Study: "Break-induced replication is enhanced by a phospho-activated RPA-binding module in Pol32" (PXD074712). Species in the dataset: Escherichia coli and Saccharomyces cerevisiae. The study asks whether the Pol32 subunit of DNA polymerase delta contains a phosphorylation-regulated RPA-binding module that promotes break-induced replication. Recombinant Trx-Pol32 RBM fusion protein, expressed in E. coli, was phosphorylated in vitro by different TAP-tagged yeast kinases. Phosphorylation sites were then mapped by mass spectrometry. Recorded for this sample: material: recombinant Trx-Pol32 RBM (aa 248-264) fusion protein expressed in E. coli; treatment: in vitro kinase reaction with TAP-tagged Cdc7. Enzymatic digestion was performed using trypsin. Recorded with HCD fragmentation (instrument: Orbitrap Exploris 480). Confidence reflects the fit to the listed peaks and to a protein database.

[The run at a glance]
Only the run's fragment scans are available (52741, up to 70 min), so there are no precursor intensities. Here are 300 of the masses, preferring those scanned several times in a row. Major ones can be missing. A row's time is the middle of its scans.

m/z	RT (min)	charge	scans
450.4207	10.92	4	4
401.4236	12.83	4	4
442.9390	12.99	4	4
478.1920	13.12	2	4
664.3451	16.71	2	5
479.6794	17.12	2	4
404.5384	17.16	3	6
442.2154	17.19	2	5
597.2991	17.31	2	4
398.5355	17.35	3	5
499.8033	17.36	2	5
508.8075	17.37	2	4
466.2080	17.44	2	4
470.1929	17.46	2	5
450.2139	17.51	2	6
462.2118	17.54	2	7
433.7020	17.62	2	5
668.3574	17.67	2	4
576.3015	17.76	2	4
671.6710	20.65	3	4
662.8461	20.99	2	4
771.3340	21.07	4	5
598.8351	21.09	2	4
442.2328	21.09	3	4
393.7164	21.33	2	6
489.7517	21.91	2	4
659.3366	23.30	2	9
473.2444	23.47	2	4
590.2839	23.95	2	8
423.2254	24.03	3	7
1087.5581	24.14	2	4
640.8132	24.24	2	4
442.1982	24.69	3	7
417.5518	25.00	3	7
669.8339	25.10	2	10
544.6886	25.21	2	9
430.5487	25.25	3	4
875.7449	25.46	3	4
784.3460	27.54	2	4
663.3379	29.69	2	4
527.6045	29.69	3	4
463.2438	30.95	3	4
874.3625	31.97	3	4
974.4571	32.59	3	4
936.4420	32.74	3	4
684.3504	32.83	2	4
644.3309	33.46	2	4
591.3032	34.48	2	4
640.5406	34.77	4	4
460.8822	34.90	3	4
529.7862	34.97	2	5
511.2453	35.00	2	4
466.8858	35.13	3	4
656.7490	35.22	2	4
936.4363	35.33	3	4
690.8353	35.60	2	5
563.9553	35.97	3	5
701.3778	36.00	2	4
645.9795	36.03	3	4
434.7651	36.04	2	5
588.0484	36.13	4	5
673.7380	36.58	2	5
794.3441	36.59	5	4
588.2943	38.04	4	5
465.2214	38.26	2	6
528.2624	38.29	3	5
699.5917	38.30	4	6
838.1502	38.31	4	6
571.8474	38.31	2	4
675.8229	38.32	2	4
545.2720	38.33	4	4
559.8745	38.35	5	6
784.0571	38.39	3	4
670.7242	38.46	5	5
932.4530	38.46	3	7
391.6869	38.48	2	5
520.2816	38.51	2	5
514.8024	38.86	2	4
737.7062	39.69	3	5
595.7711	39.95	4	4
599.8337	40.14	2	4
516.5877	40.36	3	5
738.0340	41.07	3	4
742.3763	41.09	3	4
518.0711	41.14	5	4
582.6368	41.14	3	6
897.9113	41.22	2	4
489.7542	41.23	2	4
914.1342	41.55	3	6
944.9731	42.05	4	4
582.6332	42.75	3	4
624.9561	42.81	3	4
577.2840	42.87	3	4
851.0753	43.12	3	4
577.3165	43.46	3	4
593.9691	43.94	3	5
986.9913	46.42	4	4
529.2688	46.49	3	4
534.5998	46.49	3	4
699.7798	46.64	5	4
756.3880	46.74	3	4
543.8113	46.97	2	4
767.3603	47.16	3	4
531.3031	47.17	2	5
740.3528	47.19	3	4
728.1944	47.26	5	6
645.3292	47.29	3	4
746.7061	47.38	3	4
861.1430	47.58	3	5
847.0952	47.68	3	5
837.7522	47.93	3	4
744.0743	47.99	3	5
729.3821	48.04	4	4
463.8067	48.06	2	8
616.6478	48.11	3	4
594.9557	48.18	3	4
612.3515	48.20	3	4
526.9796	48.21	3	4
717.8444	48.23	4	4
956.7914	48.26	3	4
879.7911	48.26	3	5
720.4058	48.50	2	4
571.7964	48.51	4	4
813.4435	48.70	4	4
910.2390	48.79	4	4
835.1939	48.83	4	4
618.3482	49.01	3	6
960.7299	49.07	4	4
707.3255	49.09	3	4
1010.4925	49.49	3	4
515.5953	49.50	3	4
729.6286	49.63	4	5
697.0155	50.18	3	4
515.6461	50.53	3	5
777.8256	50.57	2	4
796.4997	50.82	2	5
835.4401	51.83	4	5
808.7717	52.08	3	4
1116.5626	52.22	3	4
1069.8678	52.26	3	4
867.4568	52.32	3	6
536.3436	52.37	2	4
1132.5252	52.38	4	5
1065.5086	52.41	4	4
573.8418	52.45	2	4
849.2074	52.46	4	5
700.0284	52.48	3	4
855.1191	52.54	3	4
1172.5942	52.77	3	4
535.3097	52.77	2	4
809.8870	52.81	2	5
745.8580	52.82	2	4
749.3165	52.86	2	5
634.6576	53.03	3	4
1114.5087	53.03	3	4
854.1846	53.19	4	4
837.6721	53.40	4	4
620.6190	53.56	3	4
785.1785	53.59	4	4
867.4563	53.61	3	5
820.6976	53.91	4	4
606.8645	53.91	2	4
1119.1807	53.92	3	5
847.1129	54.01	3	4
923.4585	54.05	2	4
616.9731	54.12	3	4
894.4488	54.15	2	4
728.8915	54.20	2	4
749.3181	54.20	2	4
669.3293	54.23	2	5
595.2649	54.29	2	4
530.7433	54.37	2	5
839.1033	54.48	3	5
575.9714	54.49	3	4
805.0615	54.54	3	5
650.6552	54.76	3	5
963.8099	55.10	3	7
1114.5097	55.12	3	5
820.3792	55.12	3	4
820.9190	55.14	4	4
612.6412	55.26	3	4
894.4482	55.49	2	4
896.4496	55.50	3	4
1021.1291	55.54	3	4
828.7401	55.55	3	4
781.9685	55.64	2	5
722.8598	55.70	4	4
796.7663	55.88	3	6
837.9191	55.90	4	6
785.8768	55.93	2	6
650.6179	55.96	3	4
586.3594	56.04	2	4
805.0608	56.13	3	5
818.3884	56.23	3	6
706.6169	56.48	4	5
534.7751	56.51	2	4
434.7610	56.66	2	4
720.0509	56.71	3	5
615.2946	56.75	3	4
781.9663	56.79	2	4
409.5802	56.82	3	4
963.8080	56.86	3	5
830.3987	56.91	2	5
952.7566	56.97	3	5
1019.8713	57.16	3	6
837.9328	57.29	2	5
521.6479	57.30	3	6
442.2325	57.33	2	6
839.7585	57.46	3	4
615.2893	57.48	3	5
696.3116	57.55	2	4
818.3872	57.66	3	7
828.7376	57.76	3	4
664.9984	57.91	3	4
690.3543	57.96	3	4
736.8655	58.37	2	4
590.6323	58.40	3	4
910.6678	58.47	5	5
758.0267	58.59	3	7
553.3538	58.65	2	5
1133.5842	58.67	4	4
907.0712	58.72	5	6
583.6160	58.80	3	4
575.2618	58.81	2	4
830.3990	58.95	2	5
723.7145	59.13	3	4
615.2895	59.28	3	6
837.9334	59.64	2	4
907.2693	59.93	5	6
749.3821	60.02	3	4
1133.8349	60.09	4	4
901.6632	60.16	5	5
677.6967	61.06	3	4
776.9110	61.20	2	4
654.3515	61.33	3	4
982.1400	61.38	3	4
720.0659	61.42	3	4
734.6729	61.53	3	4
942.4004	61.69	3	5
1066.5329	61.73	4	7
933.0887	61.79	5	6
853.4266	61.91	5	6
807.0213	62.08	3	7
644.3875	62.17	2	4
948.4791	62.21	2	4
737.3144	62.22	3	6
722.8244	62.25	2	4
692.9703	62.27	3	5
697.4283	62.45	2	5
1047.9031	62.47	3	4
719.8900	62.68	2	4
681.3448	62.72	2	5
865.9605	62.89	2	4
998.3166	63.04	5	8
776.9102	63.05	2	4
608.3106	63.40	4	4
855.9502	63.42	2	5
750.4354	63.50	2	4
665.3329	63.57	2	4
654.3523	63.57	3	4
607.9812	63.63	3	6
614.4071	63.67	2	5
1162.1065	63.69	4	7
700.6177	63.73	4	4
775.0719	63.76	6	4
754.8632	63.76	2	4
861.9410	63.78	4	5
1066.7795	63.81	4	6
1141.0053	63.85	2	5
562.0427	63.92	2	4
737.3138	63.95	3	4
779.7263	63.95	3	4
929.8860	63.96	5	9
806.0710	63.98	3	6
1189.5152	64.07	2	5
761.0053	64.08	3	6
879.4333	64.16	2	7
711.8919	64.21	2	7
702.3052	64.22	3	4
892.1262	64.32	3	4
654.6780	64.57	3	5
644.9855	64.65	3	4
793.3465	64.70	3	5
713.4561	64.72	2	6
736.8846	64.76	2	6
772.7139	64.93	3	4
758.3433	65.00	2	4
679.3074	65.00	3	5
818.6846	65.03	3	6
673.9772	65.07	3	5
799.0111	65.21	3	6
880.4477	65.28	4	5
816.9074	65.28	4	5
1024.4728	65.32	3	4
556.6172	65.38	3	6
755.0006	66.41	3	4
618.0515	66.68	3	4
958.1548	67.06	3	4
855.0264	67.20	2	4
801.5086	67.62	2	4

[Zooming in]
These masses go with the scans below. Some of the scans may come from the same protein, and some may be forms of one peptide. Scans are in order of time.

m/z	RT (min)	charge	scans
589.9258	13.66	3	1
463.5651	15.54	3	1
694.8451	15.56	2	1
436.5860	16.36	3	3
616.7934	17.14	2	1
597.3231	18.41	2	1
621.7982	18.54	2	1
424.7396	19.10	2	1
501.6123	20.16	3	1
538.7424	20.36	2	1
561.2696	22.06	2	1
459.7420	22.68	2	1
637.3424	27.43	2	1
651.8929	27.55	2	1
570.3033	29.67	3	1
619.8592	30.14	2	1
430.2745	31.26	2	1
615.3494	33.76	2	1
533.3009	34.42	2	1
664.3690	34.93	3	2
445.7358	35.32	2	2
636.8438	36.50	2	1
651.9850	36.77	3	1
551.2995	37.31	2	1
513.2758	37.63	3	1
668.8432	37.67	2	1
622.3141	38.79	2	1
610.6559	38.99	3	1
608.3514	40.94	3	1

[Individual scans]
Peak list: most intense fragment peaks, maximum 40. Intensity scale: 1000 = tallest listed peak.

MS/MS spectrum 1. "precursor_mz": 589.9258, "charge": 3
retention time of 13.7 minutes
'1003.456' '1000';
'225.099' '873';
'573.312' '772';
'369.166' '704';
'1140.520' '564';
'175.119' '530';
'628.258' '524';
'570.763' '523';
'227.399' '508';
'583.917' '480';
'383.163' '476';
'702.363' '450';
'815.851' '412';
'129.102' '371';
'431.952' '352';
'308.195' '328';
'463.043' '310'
Possible sequences:
1. HSHEHHADDEPCVVR - confident
Fragment ions: 175.12 -> y1 | 225.10 -> b2 | 383.16 -> b6^2 | 570.76 -> y10^2 | 573.31 -> y5 | 583.92 -> precursor-18^3 | 628.26 -> b5 | 702.36 -> y6 | 815.85 -> y14^2 | 1003.46 -> y9 | 1140.52 -> y10

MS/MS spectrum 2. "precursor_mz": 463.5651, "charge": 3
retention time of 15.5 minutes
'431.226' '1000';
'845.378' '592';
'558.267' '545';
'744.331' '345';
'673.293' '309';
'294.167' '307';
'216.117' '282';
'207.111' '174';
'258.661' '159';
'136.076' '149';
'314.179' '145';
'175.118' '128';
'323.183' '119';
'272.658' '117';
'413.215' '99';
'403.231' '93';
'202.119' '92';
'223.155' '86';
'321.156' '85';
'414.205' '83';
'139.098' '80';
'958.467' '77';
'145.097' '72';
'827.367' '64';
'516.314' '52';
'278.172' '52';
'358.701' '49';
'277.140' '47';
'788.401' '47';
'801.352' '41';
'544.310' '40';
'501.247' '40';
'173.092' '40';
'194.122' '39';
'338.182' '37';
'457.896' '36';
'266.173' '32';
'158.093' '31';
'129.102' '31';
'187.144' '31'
Possible sequences:
1. RHHITADGYYR - confident
Fragment ions: 136.08 -> Imm-Y | 145.10 -> TA-28 internal | 158.09 -> y1-17 | 173.09 -> TA internal | 175.12 -> y1 | 207.11 -> b3-18^2 | 216.12 -> b3^2 | 266.17 -> a2 | 272.66 -> b4^2 | 277.14 -> b2-17 | 294.17 -> b2 | 314.18 -> b5-18^2 | 321.16 -> y2-17 | 323.18 -> b5^2 | 338.18 -> y2 | 358.70 -> b6^2 | 403.23 -> a3 | 413.22 -> b3-18 | 431.23 -> b3 | 501.25 -> y3 | 516.31 -> a4 | 544.31 -> b4 | 558.27 -> y4 | 673.29 -> y5 | 744.33 -> y6 | 827.37 -> y7-18 | 845.38 -> y7 | 958.47 -> y8

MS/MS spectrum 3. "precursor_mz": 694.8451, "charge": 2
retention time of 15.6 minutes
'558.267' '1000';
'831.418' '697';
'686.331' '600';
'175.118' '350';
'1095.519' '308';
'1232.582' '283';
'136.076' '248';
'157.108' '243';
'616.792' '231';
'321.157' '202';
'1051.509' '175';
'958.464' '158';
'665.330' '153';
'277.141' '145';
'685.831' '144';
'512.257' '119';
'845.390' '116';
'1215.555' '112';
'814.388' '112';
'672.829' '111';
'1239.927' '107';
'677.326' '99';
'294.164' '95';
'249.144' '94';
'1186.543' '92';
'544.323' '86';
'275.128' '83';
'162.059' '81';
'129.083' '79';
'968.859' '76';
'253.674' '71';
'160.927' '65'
The same neutral mass as scan 2, in a different charge state and at about the same time. Recurring here: scan 2's b2, y1, y4, y7 and y8.
Possible sequences:
1. RHHITADGYYR - confident
Fragment ions: 136.08 -> Imm-Y | 157.11 -> y1-18 | 175.12 -> y1 | 277.14 -> b2-17 | 294.16 -> b2 | 321.16 -> y2-17 | 558.27 -> y4 | 616.79 -> y10^2 | 685.83 -> precursor-18^2 | 686.33 -> precursor-17^2 | 814.39 -> b7-17 | 831.42 -> b7 | 845.39 -> y7 | 958.46 -> y8 | 1051.51 -> b9 | 1095.52 -> y9 | 1215.56 -> y10-17 | 1232.58 -> y10

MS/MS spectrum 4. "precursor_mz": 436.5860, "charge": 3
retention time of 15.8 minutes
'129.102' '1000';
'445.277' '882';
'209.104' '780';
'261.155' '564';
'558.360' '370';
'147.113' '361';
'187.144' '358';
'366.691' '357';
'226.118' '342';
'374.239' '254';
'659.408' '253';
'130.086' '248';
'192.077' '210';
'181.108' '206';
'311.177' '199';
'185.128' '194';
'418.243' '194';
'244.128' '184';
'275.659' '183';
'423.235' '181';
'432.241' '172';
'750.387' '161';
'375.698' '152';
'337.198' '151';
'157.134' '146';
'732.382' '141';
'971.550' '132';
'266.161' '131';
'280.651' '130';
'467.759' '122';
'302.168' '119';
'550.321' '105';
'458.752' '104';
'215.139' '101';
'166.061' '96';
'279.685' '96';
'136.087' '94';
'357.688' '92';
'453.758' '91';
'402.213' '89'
Possible sequences:
1. AHKPGSATIALNK - confident
Fragment ions: 129.10 -> y1-18 | 130.09 -> y1-17 | 147.11 -> y1 | 157.13 -> IA-28 internal | 181.11 -> a2 | 185.13 -> IA internal | 187.14 -> TI-28 internal | 209.10 -> b2 | 215.14 -> TI internal | 244.13 -> y2-17 | 261.16 -> y2 | 266.16 -> HK internal | 279.69 -> y5^2 | 280.65 -> b6-18^2 | 337.20 -> b3 | 366.69 -> b8-18^2 | 374.24 -> y3 | 375.70 -> b8^2 | 423.24 -> b9-18^2 | 432.24 -> b9^2 | 445.28 -> y4 | 458.75 -> b10-18^2 | 467.76 -> b10^2 | 550.32 -> y11^2 | 558.36 -> y5 | 659.41 -> y6 | 732.38 -> b8-18 | 750.39 -> b8 | 971.55 -> y10

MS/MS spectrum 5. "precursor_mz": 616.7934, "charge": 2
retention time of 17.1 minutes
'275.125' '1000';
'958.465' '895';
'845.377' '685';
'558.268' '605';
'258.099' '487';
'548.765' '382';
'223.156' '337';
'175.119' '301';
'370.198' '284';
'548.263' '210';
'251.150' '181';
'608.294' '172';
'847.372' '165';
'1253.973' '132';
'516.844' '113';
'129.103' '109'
Against scan 2, the neutral mass is about 156.10 Da lighter. The peaks in common include that scan's y1, y4, y7 and y8. Moved by the same mass: scan 2's b3 to 275.13 (b2 here).
Possible sequences:
1. HHITADGYYR - confident
Fragment ions: 175.12 -> y1 | 223.16 -> HI-28 internal | 251.15 -> HI internal | 275.13 -> b2 | 370.20 -> b3-18 | 548.26 -> y9^2 | 558.27 -> y4 | 845.38 -> y7 | 958.47 -> y8

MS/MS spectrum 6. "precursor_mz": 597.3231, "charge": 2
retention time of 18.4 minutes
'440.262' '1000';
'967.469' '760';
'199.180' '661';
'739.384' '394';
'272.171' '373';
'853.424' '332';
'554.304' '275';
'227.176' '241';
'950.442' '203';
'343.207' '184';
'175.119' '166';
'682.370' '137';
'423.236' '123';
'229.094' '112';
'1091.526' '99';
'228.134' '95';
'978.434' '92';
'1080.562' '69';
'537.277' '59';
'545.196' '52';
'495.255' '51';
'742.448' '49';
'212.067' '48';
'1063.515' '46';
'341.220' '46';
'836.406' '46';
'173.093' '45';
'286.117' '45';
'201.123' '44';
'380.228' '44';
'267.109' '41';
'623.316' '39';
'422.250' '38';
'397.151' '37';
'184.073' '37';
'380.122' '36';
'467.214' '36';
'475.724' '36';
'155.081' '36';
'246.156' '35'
Possible sequences:
1. LLNNGQNPPAR - confident
Fragment ions: 175.12 -> y1 | 199.18 -> a2 | 227.18 -> b2 | 228.13 -> LN internal | 229.09 -> NN internal | 246.16 -> y2 | 286.12 -> NNG internal | 341.22 -> b3 | 343.21 -> y3 | 422.25 -> y4-18 | 423.24 -> y4-17 | 440.26 -> y4 | 475.72 -> y9-17^2 | 495.26 -> b5-17 | 537.28 -> y5-17 | 554.30 -> y5 | 623.32 -> b6-17 | 739.38 -> y7 | 836.41 -> y8-17 | 853.42 -> y8 | 950.44 -> y9-17 | 967.47 -> y9 | 1080.56 -> y10

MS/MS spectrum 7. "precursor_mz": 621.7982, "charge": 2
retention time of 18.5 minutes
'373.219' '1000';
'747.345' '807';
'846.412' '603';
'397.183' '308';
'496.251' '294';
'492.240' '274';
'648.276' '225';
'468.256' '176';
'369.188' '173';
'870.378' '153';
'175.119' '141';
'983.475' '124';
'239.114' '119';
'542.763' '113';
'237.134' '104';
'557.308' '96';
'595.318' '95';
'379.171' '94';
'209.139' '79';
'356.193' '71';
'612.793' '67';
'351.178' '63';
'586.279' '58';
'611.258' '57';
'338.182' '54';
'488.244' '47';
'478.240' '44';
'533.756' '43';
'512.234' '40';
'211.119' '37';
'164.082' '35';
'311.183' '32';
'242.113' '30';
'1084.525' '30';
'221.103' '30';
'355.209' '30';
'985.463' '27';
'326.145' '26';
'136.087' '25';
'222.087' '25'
Possible sequences:
1. ASTHVVC(cam)DPTR - confident
Fragment ions: 175.12 -> y1 | 209.14 -> HV-28 internal | 211.12 -> TH-28 internal | 221.10 -> TH-18 internal | 237.13 -> HV internal | 239.11 -> TH internal | 242.11 -> b3-18 | 326.15 -> STH internal | 338.18 -> THV internal | 355.21 -> y3-18 | 356.19 -> y3-17 | 369.19 -> a4 | 373.22 -> y3 | 379.17 -> b4-18 | 397.18 -> b4 | 468.26 -> a5 | 478.24 -> b5-18 | 488.24 -> y4 | 492.24 -> y8^2 | 496.25 -> b5 | 533.76 -> y9-18^2 | 542.76 -> y9^2 | 586.28 -> y10^2 | 595.32 -> b6 | 612.79 -> precursor-18^2 | 648.28 -> y5 | 747.35 -> y6 | 846.41 -> y7 | 870.38 -> b8 | 983.48 -> y8 | 1084.53 -> y9

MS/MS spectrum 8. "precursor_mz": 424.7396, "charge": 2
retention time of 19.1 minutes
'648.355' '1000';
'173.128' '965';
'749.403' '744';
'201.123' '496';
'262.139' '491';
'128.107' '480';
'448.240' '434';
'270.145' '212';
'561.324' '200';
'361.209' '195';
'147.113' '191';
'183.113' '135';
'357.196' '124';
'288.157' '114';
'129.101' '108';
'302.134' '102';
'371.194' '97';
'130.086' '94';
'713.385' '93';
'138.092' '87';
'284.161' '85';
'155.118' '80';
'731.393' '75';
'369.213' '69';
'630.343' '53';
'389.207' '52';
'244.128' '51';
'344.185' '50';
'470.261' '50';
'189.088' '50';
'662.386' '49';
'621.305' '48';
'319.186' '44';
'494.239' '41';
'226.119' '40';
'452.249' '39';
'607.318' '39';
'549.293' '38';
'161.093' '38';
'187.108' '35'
Possible sequences:
1. VTSLSVDK - confident
Fragment ions: 129.10 -> y1-18 | 130.09 -> y1-17 | 147.11 -> y1 | 161.09 -> TS-28 internal | 173.13 -> a2 | 183.11 -> b2-18 | 187.11 -> SV internal | 189.09 -> TS internal | 201.12 -> b2 | 244.13 -> y2-18 | 262.14 -> y2 | 270.15 -> b3-18 | 288.16 -> b3 | 302.13 -> SVD internal | 344.19 -> y3-17 | 361.21 -> y3 | 448.24 -> y4 | 470.26 -> b5-18 | 561.32 -> y5 | 630.34 -> y6-18 | 648.36 -> y6 | 731.39 -> y7-18 | 749.40 -> y7

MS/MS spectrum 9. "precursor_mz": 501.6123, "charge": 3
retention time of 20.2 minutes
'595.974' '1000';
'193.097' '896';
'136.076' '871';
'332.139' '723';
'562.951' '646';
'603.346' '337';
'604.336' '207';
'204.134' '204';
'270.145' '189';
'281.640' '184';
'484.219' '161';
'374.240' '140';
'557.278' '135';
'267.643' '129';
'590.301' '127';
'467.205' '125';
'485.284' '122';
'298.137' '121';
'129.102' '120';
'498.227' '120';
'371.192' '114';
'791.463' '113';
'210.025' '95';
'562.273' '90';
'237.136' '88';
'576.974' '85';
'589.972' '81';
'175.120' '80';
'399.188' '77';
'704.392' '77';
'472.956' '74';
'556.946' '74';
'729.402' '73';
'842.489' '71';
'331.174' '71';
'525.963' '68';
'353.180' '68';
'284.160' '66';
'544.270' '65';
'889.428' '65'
Possible sequences:
1. HVSTHVIFLHQGK - fairly confident
Fragment ions: 129.10 -> y1-18 | 204.13 -> y2 | 237.14 -> b2 | 281.64 -> b5^2 | 331.17 -> b6^2 | 562.27 -> b5 | 729.40 -> y6 | 842.49 -> y7

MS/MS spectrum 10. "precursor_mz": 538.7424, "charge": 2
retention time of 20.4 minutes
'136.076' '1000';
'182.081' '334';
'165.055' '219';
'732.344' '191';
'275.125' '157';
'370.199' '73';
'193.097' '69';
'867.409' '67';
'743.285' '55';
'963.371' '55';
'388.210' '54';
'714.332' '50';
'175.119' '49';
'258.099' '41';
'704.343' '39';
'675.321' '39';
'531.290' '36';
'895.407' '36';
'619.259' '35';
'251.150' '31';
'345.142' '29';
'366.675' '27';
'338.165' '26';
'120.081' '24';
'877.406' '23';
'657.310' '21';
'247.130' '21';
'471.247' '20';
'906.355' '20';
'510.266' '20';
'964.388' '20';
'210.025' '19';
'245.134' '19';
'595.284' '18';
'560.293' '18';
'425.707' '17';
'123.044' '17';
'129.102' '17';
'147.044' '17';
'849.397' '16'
Possible sequences:
1. HHITADGYY - confident
Fragment ions: 136.08 -> Imm-Y | 182.08 -> y1 | 245.13 -> b4^2 | 247.13 -> a2 | 251.15 -> HI internal | 275.13 -> b2 | 338.17 -> b6^2 | 345.14 -> y2 | 366.68 -> b7^2 | 370.20 -> b3-18 | 388.21 -> b3 | 471.25 -> b4-18 | 560.29 -> b5 | 657.31 -> b6-18 | 675.32 -> b6 | 704.34 -> a7 | 714.33 -> b7-18 | 732.34 -> b7 | 867.41 -> a8 | 895.41 -> b8

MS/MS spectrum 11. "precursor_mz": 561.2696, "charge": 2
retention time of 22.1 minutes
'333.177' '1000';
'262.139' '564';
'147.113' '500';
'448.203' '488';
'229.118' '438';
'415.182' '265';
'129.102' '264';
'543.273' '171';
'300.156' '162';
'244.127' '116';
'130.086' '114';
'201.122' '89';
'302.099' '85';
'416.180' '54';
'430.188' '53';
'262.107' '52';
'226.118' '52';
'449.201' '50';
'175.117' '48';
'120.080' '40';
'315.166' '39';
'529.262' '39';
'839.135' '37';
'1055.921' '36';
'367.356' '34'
Possible sequences: unknown

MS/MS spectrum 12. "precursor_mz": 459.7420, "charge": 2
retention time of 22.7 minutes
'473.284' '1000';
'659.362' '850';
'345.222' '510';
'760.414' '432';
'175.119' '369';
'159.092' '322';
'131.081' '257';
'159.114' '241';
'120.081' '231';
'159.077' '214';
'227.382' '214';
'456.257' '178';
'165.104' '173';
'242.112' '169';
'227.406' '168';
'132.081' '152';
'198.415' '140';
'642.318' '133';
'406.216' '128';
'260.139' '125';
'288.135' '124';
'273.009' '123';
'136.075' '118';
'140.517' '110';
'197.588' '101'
Possible sequences:
1. ASTWQGIR - confident
Fragment ions: 131.08 -> a2 | 159.08 -> b2 | 159.09 -> Imm-W | 175.12 -> y1 | 242.11 -> b3-18 | 260.14 -> TW-28 internal | 288.14 -> TW internal | 345.22 -> y3 | 456.26 -> y4-17 | 473.28 -> y4 | 659.36 -> y5 | 760.41 -> y6

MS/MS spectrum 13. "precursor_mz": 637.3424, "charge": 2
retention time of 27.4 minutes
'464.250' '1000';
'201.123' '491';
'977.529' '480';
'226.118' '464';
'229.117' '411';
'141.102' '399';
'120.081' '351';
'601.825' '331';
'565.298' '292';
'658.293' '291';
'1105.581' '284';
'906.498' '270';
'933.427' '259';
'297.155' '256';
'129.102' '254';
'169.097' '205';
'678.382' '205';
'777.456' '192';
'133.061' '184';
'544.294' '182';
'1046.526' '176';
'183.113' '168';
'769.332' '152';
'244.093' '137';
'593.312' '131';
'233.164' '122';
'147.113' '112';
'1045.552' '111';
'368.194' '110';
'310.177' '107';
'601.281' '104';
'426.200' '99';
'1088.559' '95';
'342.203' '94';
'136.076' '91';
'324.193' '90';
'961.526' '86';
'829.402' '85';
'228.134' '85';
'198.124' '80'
Possible sequences:
1. APQAEVLTPGYK - confident
Fragment ions: 129.10 -> y1-18 | 136.08 -> Imm-Y | 141.10 -> a2 | 147.11 -> y1 | 169.10 -> b2 | 198.12 -> PQ-28 internal | 201.12 -> EV-28 internal | 226.12 -> PQ internal | 229.12 -> EV internal | 297.16 -> b3 | 310.18 -> y2 | 324.19 -> EVL-18 internal | 342.20 -> EVL internal | 368.19 -> b4 | 426.20 -> PQAE internal | 464.25 -> y4 | 544.29 -> y10-18^2 | 565.30 -> y5 | 593.31 -> y11-17^2 | 601.83 -> y11^2 | 678.38 -> y6 | 777.46 -> y7 | 906.50 -> y8 | 977.53 -> y9 | 1088.56 -> y10-17 | 1105.58 -> y10

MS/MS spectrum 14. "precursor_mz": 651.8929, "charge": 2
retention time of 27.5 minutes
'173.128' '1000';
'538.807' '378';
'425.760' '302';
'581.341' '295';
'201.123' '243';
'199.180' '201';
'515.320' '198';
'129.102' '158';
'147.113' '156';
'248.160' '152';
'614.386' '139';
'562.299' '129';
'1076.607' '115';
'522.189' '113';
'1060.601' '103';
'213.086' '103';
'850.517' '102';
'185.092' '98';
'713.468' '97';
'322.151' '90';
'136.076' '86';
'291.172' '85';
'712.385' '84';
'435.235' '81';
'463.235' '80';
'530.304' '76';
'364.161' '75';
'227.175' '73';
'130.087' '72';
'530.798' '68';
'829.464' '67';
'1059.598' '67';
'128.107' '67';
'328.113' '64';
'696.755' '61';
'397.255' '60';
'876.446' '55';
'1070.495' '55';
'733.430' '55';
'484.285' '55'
Possible sequences:
1. ILPEHVVPAVTK - confident
Fragment ions: 129.10 -> y1-18 | 130.09 -> y1-17 | 147.11 -> y1 | 199.18 -> a2 | 227.18 -> b2 | 248.16 -> y2 | 364.16 -> PEH internal | 425.76 -> y8^2 | 515.32 -> y5 | 538.81 -> y10^2 | 562.30 -> PEHVV internal | 614.39 -> y6 | 850.52 -> y8 | 1076.61 -> y10

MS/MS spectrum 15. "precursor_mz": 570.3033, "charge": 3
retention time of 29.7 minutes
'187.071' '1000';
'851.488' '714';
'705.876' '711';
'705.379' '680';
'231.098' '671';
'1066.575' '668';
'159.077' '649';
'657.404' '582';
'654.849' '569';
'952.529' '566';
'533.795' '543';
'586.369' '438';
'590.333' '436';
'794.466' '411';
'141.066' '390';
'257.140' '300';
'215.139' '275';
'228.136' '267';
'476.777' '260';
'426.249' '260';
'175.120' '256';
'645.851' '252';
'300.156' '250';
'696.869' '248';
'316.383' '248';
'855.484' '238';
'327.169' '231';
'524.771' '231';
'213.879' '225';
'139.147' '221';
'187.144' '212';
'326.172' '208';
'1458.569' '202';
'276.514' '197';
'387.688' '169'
Possible sequences:
1. GEITEINTGHAGQLLR - confident
Fragment ions: 159.08 -> a2 | 175.12 -> y1 | 187.07 -> b2 | 187.14 -> IT-28 internal | 215.14 -> IT internal | 228.14 -> IN internal | 231.10 -> TE internal | 300.16 -> b3 | 426.25 -> y8^2 | 476.78 -> y9^2 | 533.80 -> y10^2 | 586.37 -> y5 | 590.33 -> y11^2 | 645.85 -> y12-18^2 | 654.85 -> y12^2 | 657.40 -> y6 | 696.87 -> y13-17^2 | 705.38 -> y13^2 | 705.88 -> y13^2+i | 794.47 -> y7 | 851.49 -> y8 | 952.53 -> y9 | 1066.58 -> y10

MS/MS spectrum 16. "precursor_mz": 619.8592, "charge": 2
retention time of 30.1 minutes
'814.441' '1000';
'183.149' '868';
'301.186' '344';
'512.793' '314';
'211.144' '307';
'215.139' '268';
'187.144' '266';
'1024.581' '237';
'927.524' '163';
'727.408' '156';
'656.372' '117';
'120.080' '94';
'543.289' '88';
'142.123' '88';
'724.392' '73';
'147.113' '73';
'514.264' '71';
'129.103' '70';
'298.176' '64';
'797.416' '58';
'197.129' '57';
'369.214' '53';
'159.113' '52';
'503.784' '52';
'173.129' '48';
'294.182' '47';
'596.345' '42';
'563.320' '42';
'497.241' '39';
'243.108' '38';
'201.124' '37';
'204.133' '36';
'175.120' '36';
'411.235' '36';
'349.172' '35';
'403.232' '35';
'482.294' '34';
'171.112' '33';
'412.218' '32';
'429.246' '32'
Possible sequences:
1. ITPISALNQPGK - confident
Fragment ions: 129.10 -> y1-18 | 147.11 -> y1 | 173.13 -> IS-28 internal | 183.15 -> PI-28 internal | 187.14 -> a2 | 197.13 -> b2-18 | 201.12 -> IS internal | 204.13 -> y2 | 211.14 -> PI internal | 215.14 -> b2 | 243.11 -> NQ internal | 294.18 -> b3-18 | 298.18 -> PIS internal | 301.19 -> y3 | 369.21 -> PISA internal | 411.24 -> y4-18 | 412.22 -> y4-17 | 429.25 -> y4 | 482.29 -> PISAL internal | 503.78 -> y10-18^2 | 512.79 -> y10^2 | 543.29 -> y5 | 563.32 -> y11^2 | 656.37 -> y6 | 727.41 -> y7 | 797.42 -> y8-17 | 814.44 -> y8 | 927.52 -> y9 | 1024.58 -> y10

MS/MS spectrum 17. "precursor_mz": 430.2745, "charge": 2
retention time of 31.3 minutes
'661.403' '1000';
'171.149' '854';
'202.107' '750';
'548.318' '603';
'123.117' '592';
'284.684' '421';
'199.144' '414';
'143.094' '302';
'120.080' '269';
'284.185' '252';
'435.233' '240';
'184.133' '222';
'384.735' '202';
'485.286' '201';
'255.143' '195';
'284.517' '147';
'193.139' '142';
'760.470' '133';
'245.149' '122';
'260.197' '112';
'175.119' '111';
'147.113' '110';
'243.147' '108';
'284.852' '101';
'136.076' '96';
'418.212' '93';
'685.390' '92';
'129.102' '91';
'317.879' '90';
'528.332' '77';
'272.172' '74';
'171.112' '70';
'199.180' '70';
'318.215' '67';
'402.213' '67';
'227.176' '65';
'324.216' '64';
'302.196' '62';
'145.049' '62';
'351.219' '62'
Possible sequences:
1. VVILYPR - confident
Fragment ions: 136.08 -> Imm-Y | 171.15 -> a2 | 175.12 -> y1 | 199.14 -> b2 | 199.18 -> IL-28 internal | 227.18 -> IL internal | 255.14 -> y2-17 | 272.17 -> y2 | 418.21 -> y3-17 | 435.23 -> y3 | 548.32 -> y4 | 661.40 -> y5 | 760.47 -> y6

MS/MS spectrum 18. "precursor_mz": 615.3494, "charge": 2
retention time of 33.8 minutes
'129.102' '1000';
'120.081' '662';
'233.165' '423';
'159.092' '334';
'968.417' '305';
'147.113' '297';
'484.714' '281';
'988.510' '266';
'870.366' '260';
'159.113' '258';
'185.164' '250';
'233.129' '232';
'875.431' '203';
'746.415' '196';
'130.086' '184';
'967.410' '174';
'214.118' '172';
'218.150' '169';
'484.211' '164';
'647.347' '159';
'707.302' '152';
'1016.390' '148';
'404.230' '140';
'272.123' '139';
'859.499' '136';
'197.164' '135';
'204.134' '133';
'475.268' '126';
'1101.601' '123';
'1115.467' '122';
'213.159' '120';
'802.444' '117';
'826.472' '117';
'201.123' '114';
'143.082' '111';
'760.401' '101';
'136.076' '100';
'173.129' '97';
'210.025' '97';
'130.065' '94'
Possible sequences:
1. KLIDDAVAWAK - confident
Fragment ions: 129.10 -> y1-18 | 130.09 -> y1-17 | 147.11 -> y1 | 159.09 -> Imm-W | 201.12 -> y2-17 | 218.15 -> y2 | 404.23 -> y3 | 475.27 -> y4 | 760.40 -> y7 | 826.47 -> b8 | 875.43 -> y8 | 988.51 -> y9 | 1101.60 -> y10
Probable co-eluting peptide: VGDVLVTSGLGGR, charge 2, m/z 615.34; its peaks: 272.12 -> b3 | 647.35 -> y7 | 746.42 -> y8 | 859.50 -> y9

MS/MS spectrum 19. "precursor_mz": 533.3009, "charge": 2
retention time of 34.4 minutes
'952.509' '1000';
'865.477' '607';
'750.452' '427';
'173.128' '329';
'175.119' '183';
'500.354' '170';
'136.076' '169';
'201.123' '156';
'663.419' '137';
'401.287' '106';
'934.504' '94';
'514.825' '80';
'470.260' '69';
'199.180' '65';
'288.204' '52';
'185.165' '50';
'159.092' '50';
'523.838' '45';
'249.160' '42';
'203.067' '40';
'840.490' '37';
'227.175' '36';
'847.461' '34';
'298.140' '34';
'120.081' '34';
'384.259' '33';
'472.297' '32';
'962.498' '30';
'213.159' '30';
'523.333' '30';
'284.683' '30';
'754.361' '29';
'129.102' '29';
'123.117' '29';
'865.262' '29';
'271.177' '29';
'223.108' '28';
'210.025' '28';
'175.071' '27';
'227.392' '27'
Possible sequences:
1. ISDSYVLLR - confident
Fragment ions: 136.08 -> Imm-Y | 173.13 -> a2 | 175.07 -> SD-28 internal | 175.12 -> y1 | 185.17 -> VL-28 internal | 199.18 -> LL-28 internal | 201.12 -> b2 | 203.07 -> SD internal | 213.16 -> VL internal | 227.18 -> LL internal | 271.18 -> y2-17 | 288.20 -> y2 | 298.14 -> b3-18 | 384.26 -> y3-17 | 401.29 -> y3 | 500.35 -> y4 | 663.42 -> y5 | 750.45 -> y6 | 847.46 -> y7-18 | 865.48 -> y7 | 934.50 -> y8-18 | 952.51 -> y8

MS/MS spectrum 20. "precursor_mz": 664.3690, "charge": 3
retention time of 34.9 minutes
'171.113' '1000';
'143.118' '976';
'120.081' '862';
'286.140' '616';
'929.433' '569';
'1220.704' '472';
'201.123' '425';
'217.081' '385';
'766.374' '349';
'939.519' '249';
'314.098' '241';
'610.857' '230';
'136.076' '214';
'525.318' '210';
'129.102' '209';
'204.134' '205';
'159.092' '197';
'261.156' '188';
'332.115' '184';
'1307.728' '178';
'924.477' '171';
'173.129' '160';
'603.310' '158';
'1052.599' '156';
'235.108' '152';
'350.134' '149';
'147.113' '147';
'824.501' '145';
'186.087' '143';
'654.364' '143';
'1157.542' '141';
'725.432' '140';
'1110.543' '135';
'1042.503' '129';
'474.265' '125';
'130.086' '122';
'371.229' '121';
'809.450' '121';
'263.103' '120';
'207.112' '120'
Possible sequences:
1. VAVTGAGQSPALDVTVHAIGK - confident
Fragment ions: 129.10 -> y1-18 | 130.09 -> y1-17 | 143.12 -> a2 | 147.11 -> y1 | 171.11 -> b2 | 173.13 -> VT-28 internal | 186.09 -> GQ internal | 201.12 -> VT internal | 204.13 -> y2 | 371.23 -> b4 | 525.32 -> y5 | 610.86 -> y12^2 | 654.36 -> y13^2 | 725.43 -> y7 | 824.50 -> y8 | 939.52 -> y9 | 1052.60 -> y10 | 1220.70 -> y12 | 1307.73 -> y13

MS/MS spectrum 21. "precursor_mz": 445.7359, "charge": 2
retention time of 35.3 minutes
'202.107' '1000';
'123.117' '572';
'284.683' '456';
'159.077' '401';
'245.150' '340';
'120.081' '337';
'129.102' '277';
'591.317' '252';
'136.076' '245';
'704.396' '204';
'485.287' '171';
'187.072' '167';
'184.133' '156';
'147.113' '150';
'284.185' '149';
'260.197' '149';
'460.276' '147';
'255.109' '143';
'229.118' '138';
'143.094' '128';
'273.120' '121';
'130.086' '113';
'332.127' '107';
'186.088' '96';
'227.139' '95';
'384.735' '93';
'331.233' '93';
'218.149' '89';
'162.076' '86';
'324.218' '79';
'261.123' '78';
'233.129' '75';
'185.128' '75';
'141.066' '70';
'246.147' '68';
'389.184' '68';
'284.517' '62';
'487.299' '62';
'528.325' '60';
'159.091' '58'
Possible sequences:
1. DALMEALK - confident
Fragment ions: 129.10 -> y1-18 | 130.09 -> y1-17 | 147.11 -> y1 | 159.08 -> a2 | 187.07 -> b2 | 260.20 -> y2 | 331.23 -> y3 | 332.13 -> MEA internal | 460.28 -> y4 | 591.32 -> y5 | 704.40 -> y6

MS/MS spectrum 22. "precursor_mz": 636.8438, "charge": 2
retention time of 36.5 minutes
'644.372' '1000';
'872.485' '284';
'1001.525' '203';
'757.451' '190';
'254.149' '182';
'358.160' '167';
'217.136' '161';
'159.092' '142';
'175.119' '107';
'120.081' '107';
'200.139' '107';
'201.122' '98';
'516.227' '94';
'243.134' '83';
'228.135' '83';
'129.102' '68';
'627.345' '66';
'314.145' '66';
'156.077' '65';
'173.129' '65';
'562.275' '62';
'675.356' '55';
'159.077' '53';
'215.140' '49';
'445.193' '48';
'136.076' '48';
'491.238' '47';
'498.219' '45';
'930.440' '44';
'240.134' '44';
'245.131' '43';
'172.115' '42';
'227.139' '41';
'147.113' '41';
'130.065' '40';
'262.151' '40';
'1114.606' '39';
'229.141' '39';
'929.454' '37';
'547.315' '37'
Possible sequences:
1. ASLEDIPATISR - confident
Fragment ions: 159.08 -> b2 | 173.13 -> SL-28 internal | 175.12 -> y1 | 201.12 -> SL internal | 215.14 -> TI internal | 243.13 -> LE internal | 254.15 -> b3-18 | 262.15 -> y2 | 358.16 -> LED internal | 445.19 -> SLED internal | 498.22 -> b5-18 | 516.23 -> b5 | 547.32 -> y5 | 627.35 -> y6-17 | 644.37 -> y6 | 757.45 -> y7 | 872.49 -> y8 | 1001.53 -> y9 | 1114.61 -> y10

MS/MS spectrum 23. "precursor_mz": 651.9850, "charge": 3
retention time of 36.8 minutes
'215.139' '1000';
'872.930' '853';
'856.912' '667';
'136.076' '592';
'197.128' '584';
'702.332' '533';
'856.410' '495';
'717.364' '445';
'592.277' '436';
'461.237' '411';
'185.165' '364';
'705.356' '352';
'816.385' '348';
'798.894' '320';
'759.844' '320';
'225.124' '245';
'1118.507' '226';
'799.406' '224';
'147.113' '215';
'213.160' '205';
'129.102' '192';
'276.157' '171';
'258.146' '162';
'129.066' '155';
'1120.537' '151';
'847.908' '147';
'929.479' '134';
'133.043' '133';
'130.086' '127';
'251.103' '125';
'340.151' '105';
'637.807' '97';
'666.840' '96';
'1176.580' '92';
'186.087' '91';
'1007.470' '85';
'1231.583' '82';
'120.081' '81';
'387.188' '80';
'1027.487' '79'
Possible sequences:
1. EIDYTRPTC(cam)ILMGQEK - confident
Fragment ions: 129.10 -> y1-18 | 130.09 -> y1-17 | 133.04 -> Imm-C(cam) | 136.08 -> Imm-Y | 147.11 -> y1 | 186.09 -> GQ internal | 215.14 -> a2 | 225.12 -> b2-18 | 258.15 -> y2-18 | 276.16 -> y2 | 340.15 -> b3-18 | 387.19 -> y3-17 | 461.24 -> y4 | 592.28 -> y5 | 666.84 -> y11^2 | 705.36 -> y6 | 717.36 -> y12^2 | 798.89 -> y13^2 | 847.91 -> y14-17^2 | 856.41 -> y14^2 | 856.91 -> y14^2+i | 1118.51 -> b9-18 | 1176.58 -> y10 | 1231.58 -> b10-18

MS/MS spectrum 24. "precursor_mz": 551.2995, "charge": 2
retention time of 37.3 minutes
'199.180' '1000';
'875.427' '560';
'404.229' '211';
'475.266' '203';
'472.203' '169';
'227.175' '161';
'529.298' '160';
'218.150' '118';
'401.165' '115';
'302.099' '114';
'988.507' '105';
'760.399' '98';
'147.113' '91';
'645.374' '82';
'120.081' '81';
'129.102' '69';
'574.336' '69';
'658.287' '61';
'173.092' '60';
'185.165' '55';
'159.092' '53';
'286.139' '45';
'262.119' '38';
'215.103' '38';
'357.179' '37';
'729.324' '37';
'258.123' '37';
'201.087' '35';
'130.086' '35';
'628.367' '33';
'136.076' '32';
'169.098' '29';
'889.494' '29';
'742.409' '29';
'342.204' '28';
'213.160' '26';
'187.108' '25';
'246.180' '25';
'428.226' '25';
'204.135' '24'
Relative to scan 18, this peptide measures about 128.10 Da lighter. Shared peaks include scan 18's y1, y2, y3, y4, y7, y8 and y9.
Possible sequences:
1. LIDDAVAWAK - confident
Fragment ions: 129.10 -> y1-18 | 130.09 -> y1-17 | 147.11 -> y1 | 159.09 -> Imm-W | 199.18 -> a2 | 218.15 -> y2 | 227.18 -> b2 | 258.12 -> AW internal | 286.14 -> DAV internal | 302.10 -> DDA internal | 342.20 -> b3 | 357.18 -> DAVA internal | 401.17 -> DDAV internal | 404.23 -> y3 | 428.23 -> AVAW internal | 475.27 -> y4 | 574.34 -> y5 | 645.37 -> y6 | 760.40 -> y7 | 875.43 -> y8 | 988.51 -> y9

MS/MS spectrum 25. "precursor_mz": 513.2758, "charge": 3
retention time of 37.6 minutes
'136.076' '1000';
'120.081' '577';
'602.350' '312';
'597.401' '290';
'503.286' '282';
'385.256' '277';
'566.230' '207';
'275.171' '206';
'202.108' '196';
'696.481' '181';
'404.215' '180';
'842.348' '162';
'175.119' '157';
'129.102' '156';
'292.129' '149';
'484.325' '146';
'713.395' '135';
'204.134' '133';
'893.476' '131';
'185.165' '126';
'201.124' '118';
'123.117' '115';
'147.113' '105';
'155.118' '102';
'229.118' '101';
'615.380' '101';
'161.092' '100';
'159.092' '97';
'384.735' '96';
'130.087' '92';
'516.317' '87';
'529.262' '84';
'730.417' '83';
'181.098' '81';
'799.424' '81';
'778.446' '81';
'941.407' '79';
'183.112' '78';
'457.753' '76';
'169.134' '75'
Possible sequences:
1. HNEGQFEVLVPLR - confident
Fragment ions: 120.08 -> Imm-F | 175.12 -> y1 | 385.26 -> y3 | 484.33 -> y4 | 566.23 -> b5 | 597.40 -> y5 | 696.48 -> y6 | 842.35 -> b7 | 941.41 -> b8

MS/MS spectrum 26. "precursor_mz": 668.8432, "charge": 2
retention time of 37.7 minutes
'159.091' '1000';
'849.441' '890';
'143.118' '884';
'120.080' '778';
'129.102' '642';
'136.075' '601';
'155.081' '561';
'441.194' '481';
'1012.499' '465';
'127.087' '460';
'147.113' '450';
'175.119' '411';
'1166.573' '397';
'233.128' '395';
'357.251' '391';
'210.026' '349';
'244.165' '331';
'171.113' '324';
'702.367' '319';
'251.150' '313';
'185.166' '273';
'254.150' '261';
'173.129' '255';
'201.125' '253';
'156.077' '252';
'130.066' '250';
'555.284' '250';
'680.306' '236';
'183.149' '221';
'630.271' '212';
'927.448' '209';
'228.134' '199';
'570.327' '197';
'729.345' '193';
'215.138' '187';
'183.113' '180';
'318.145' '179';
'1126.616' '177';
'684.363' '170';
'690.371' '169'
Possible sequences:
1. AVGPYFDETPLK - confident
Fragment ions: 120.08 -> Imm-F | 127.09 -> GP-28 internal | 129.10 -> y1-18 | 136.08 -> Imm-Y | 143.12 -> a2 | 147.11 -> y1 | 155.08 -> GP internal | 171.11 -> b2 | 228.13 -> b3 | 254.15 -> VGP internal | 318.15 -> GPY internal | 357.25 -> y3 | 555.28 -> y9^2 | 684.36 -> y6-18 | 702.37 -> y6 | 849.44 -> y7 | 1012.50 -> y8 | 1166.57 -> y10

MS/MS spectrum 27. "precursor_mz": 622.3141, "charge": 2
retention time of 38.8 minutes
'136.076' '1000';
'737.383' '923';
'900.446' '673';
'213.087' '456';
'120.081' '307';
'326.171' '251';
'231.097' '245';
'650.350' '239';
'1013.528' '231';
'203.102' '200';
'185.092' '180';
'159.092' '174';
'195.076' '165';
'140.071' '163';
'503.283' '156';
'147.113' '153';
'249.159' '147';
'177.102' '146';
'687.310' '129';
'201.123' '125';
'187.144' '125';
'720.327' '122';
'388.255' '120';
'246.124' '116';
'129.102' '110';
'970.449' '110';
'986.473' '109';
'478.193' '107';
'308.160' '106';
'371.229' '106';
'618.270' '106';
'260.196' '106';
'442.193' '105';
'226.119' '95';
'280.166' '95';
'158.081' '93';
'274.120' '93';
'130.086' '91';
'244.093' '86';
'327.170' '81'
Possible sequences:
1. ETLYSFDQLK - confident
Fragment ions: 120.08 -> Imm-F | 129.10 -> y1-18 | 130.09 -> y1-17 | 136.08 -> Imm-Y | 147.11 -> y1 | 203.10 -> a2 | 213.09 -> b2-18 | 231.10 -> b2 | 244.09 -> DQ internal | 260.20 -> y2 | 326.17 -> b3-18 | 371.23 -> y3-17 | 388.26 -> y3 | 478.19 -> SFDQ internal | 503.28 -> y4 | 650.35 -> y5 | 737.38 -> y6 | 900.45 -> y7 | 1013.53 -> y8

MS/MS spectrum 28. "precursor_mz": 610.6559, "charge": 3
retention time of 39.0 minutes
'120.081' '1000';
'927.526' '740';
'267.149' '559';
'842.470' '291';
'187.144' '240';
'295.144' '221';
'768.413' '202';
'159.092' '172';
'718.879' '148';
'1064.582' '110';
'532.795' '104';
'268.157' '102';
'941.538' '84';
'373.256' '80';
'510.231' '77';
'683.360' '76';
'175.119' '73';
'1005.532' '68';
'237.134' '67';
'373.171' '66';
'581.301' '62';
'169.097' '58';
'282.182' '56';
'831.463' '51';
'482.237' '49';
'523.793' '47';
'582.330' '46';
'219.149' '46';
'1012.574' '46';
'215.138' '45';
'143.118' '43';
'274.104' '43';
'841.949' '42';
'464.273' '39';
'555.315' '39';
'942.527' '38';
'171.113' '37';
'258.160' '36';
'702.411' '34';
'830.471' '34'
Possible sequences:
1. FFVASDVHPQTLDVVR - confident
Fragment ions: 120.08 -> Imm-F | 143.12 -> VA-28 internal | 171.11 -> VA internal | 175.12 -> y1 | 187.14 -> TL-28 internal | 215.14 -> TL internal | 237.13 -> VH internal | 267.15 -> a2 | 274.10 -> ASD internal | 295.14 -> b2 | 373.17 -> VASD internal | 373.26 -> y3 | 523.79 -> y9-18^2 | 532.80 -> y9^2 | 582.33 -> y10^2 | 683.36 -> y12^2 | 702.41 -> y6 | 718.88 -> y13^2 | 768.41 -> y14^2 | 830.47 -> y7 | 841.95 -> y15^2 | 927.53 -> y8 | 1064.58 -> y9

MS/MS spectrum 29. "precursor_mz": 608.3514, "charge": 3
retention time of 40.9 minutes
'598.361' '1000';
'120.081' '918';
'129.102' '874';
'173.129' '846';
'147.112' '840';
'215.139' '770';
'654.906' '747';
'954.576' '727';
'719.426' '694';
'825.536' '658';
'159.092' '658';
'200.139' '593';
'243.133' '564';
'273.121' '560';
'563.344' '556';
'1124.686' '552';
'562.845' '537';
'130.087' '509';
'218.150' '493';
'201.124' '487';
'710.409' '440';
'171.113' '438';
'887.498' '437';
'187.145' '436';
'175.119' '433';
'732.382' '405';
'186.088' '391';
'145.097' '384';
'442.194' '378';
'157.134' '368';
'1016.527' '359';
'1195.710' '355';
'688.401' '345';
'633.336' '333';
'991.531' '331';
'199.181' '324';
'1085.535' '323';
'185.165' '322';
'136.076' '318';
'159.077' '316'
Possible sequences:
1. ASNLELAGLEGIRPLAAK - confident
Fragment ions: 129.10 -> y1-18 | 130.09 -> y1-17 | 145.10 -> y3^2 | 147.11 -> y1 | 159.08 -> b2 | 171.11 -> GL internal | 200.14 -> y2-18 | 201.12 -> y2-17 | 215.14 -> LE-28 internal | 218.15 -> y2 | 243.13 -> LE internal | 273.12 -> b3 | 562.85 -> y11^2 | 563.34 -> y11^2+i | 598.36 -> y12^2 | 654.91 -> y13^2 | 719.43 -> y14^2 | 825.54 -> y8 | 954.58 -> y9 | 1124.69 -> y11 | 1195.71 -> y12

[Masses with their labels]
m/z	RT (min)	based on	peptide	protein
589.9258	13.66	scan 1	HSHEHHADDEPCVVR	gltX
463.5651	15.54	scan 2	RHHITADGYYR	rpmF
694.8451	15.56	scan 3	RHHITADGYYR	rpmF
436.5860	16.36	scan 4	AHKPGSATIALNK	smpB
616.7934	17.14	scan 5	HHITADGYYR	rpmF
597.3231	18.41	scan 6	LLNNGQNPPAR	sdhB
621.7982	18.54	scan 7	ASTHVVC(cam)DPTR	smpB
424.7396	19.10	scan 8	VTSLSVDK	rpmF
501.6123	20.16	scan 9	HVSTHVIFLHQGK	hisP
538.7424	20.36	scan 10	HHITADGYY	rpmF
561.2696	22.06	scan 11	unlabelled	-
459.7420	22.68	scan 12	ASTWQGIR	talB
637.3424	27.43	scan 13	APQAEVLTPGYK	arnB
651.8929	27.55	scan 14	ILPEHVVPAVTK	prlC
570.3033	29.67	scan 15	GEITEINTGHAGQLLR	yhdP
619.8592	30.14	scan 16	ITPISALNQPGK	sdhB
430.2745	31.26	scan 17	VVILYPR	thrC
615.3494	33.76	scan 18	KLIDDAVAWAK	talB
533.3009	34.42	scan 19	ISDSYVLLR	smpB
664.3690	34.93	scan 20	VAVTGAGQSPALDVTVHAIGK	gltX
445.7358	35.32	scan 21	DALMEALK	arnB
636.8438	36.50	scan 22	ASLEDIPATISR	ycaQ
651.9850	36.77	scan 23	EIDYTRPTC(cam)ILMGQEK	trmH
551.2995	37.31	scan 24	LIDDAVAWAK	talB
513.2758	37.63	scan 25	HNEGQFEVLVPLR	yhdP
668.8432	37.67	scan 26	AVGPYFDETPLK	yhdP
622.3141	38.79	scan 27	ETLYSFDQLK	pepA
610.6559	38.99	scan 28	FFVASDVHPQTLDVVR	gcvP
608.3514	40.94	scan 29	ASNLELAGLEGIRPLAAK	yhdP

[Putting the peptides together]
- Scans 1 and 20: 2 peptides of Glutamate--tRNA ligase (gltX, P04805). These scans cover residues 127-141 and 430-450 of its 471 residues.
- Scans 2, 3, 5, 8 and 10: 4 peptides of Large ribosomal subunit protein bL32 (rpmF, P0A7N5). These scans cover residues 25-32 and 40-50 of its 57 residues.
- Scans 4, 7 and 19: 3 peptides of SsrA-binding protein (smpB, P0A834). These scans cover residues 6-18, 51-59 and 76-86 of its 160 residues.
- Scans 6 and 16: 2 peptides of Succinate dehydrogenase iron-sulfur subunit (sdhB, P07014). These scans cover residues 76-87 and 121-131 of its 238 residues.
- Scans 12, 18 and 24: 3 peptides of Transaldolase B (talB, P0A871). These scans cover residues 50-60 and 134-141 of its 317 residues.
- Scans 13 and 21: 2 peptides of UDP-4-amino-4-deoxy-L-arabinose--oxoglutarate aminotransferase (arnB, Q7AC24). These scans cover residues 224-235 and 307-314 of its 379 residues.
- Scans 15, 25, 26 and 29: 4 peptides of Intermembrane phospholipid transporter YhdP (yhdP, P46474). These scans cover residues 341-358, 554-566, 634-645 and 1112-1127 of its 1266 residues.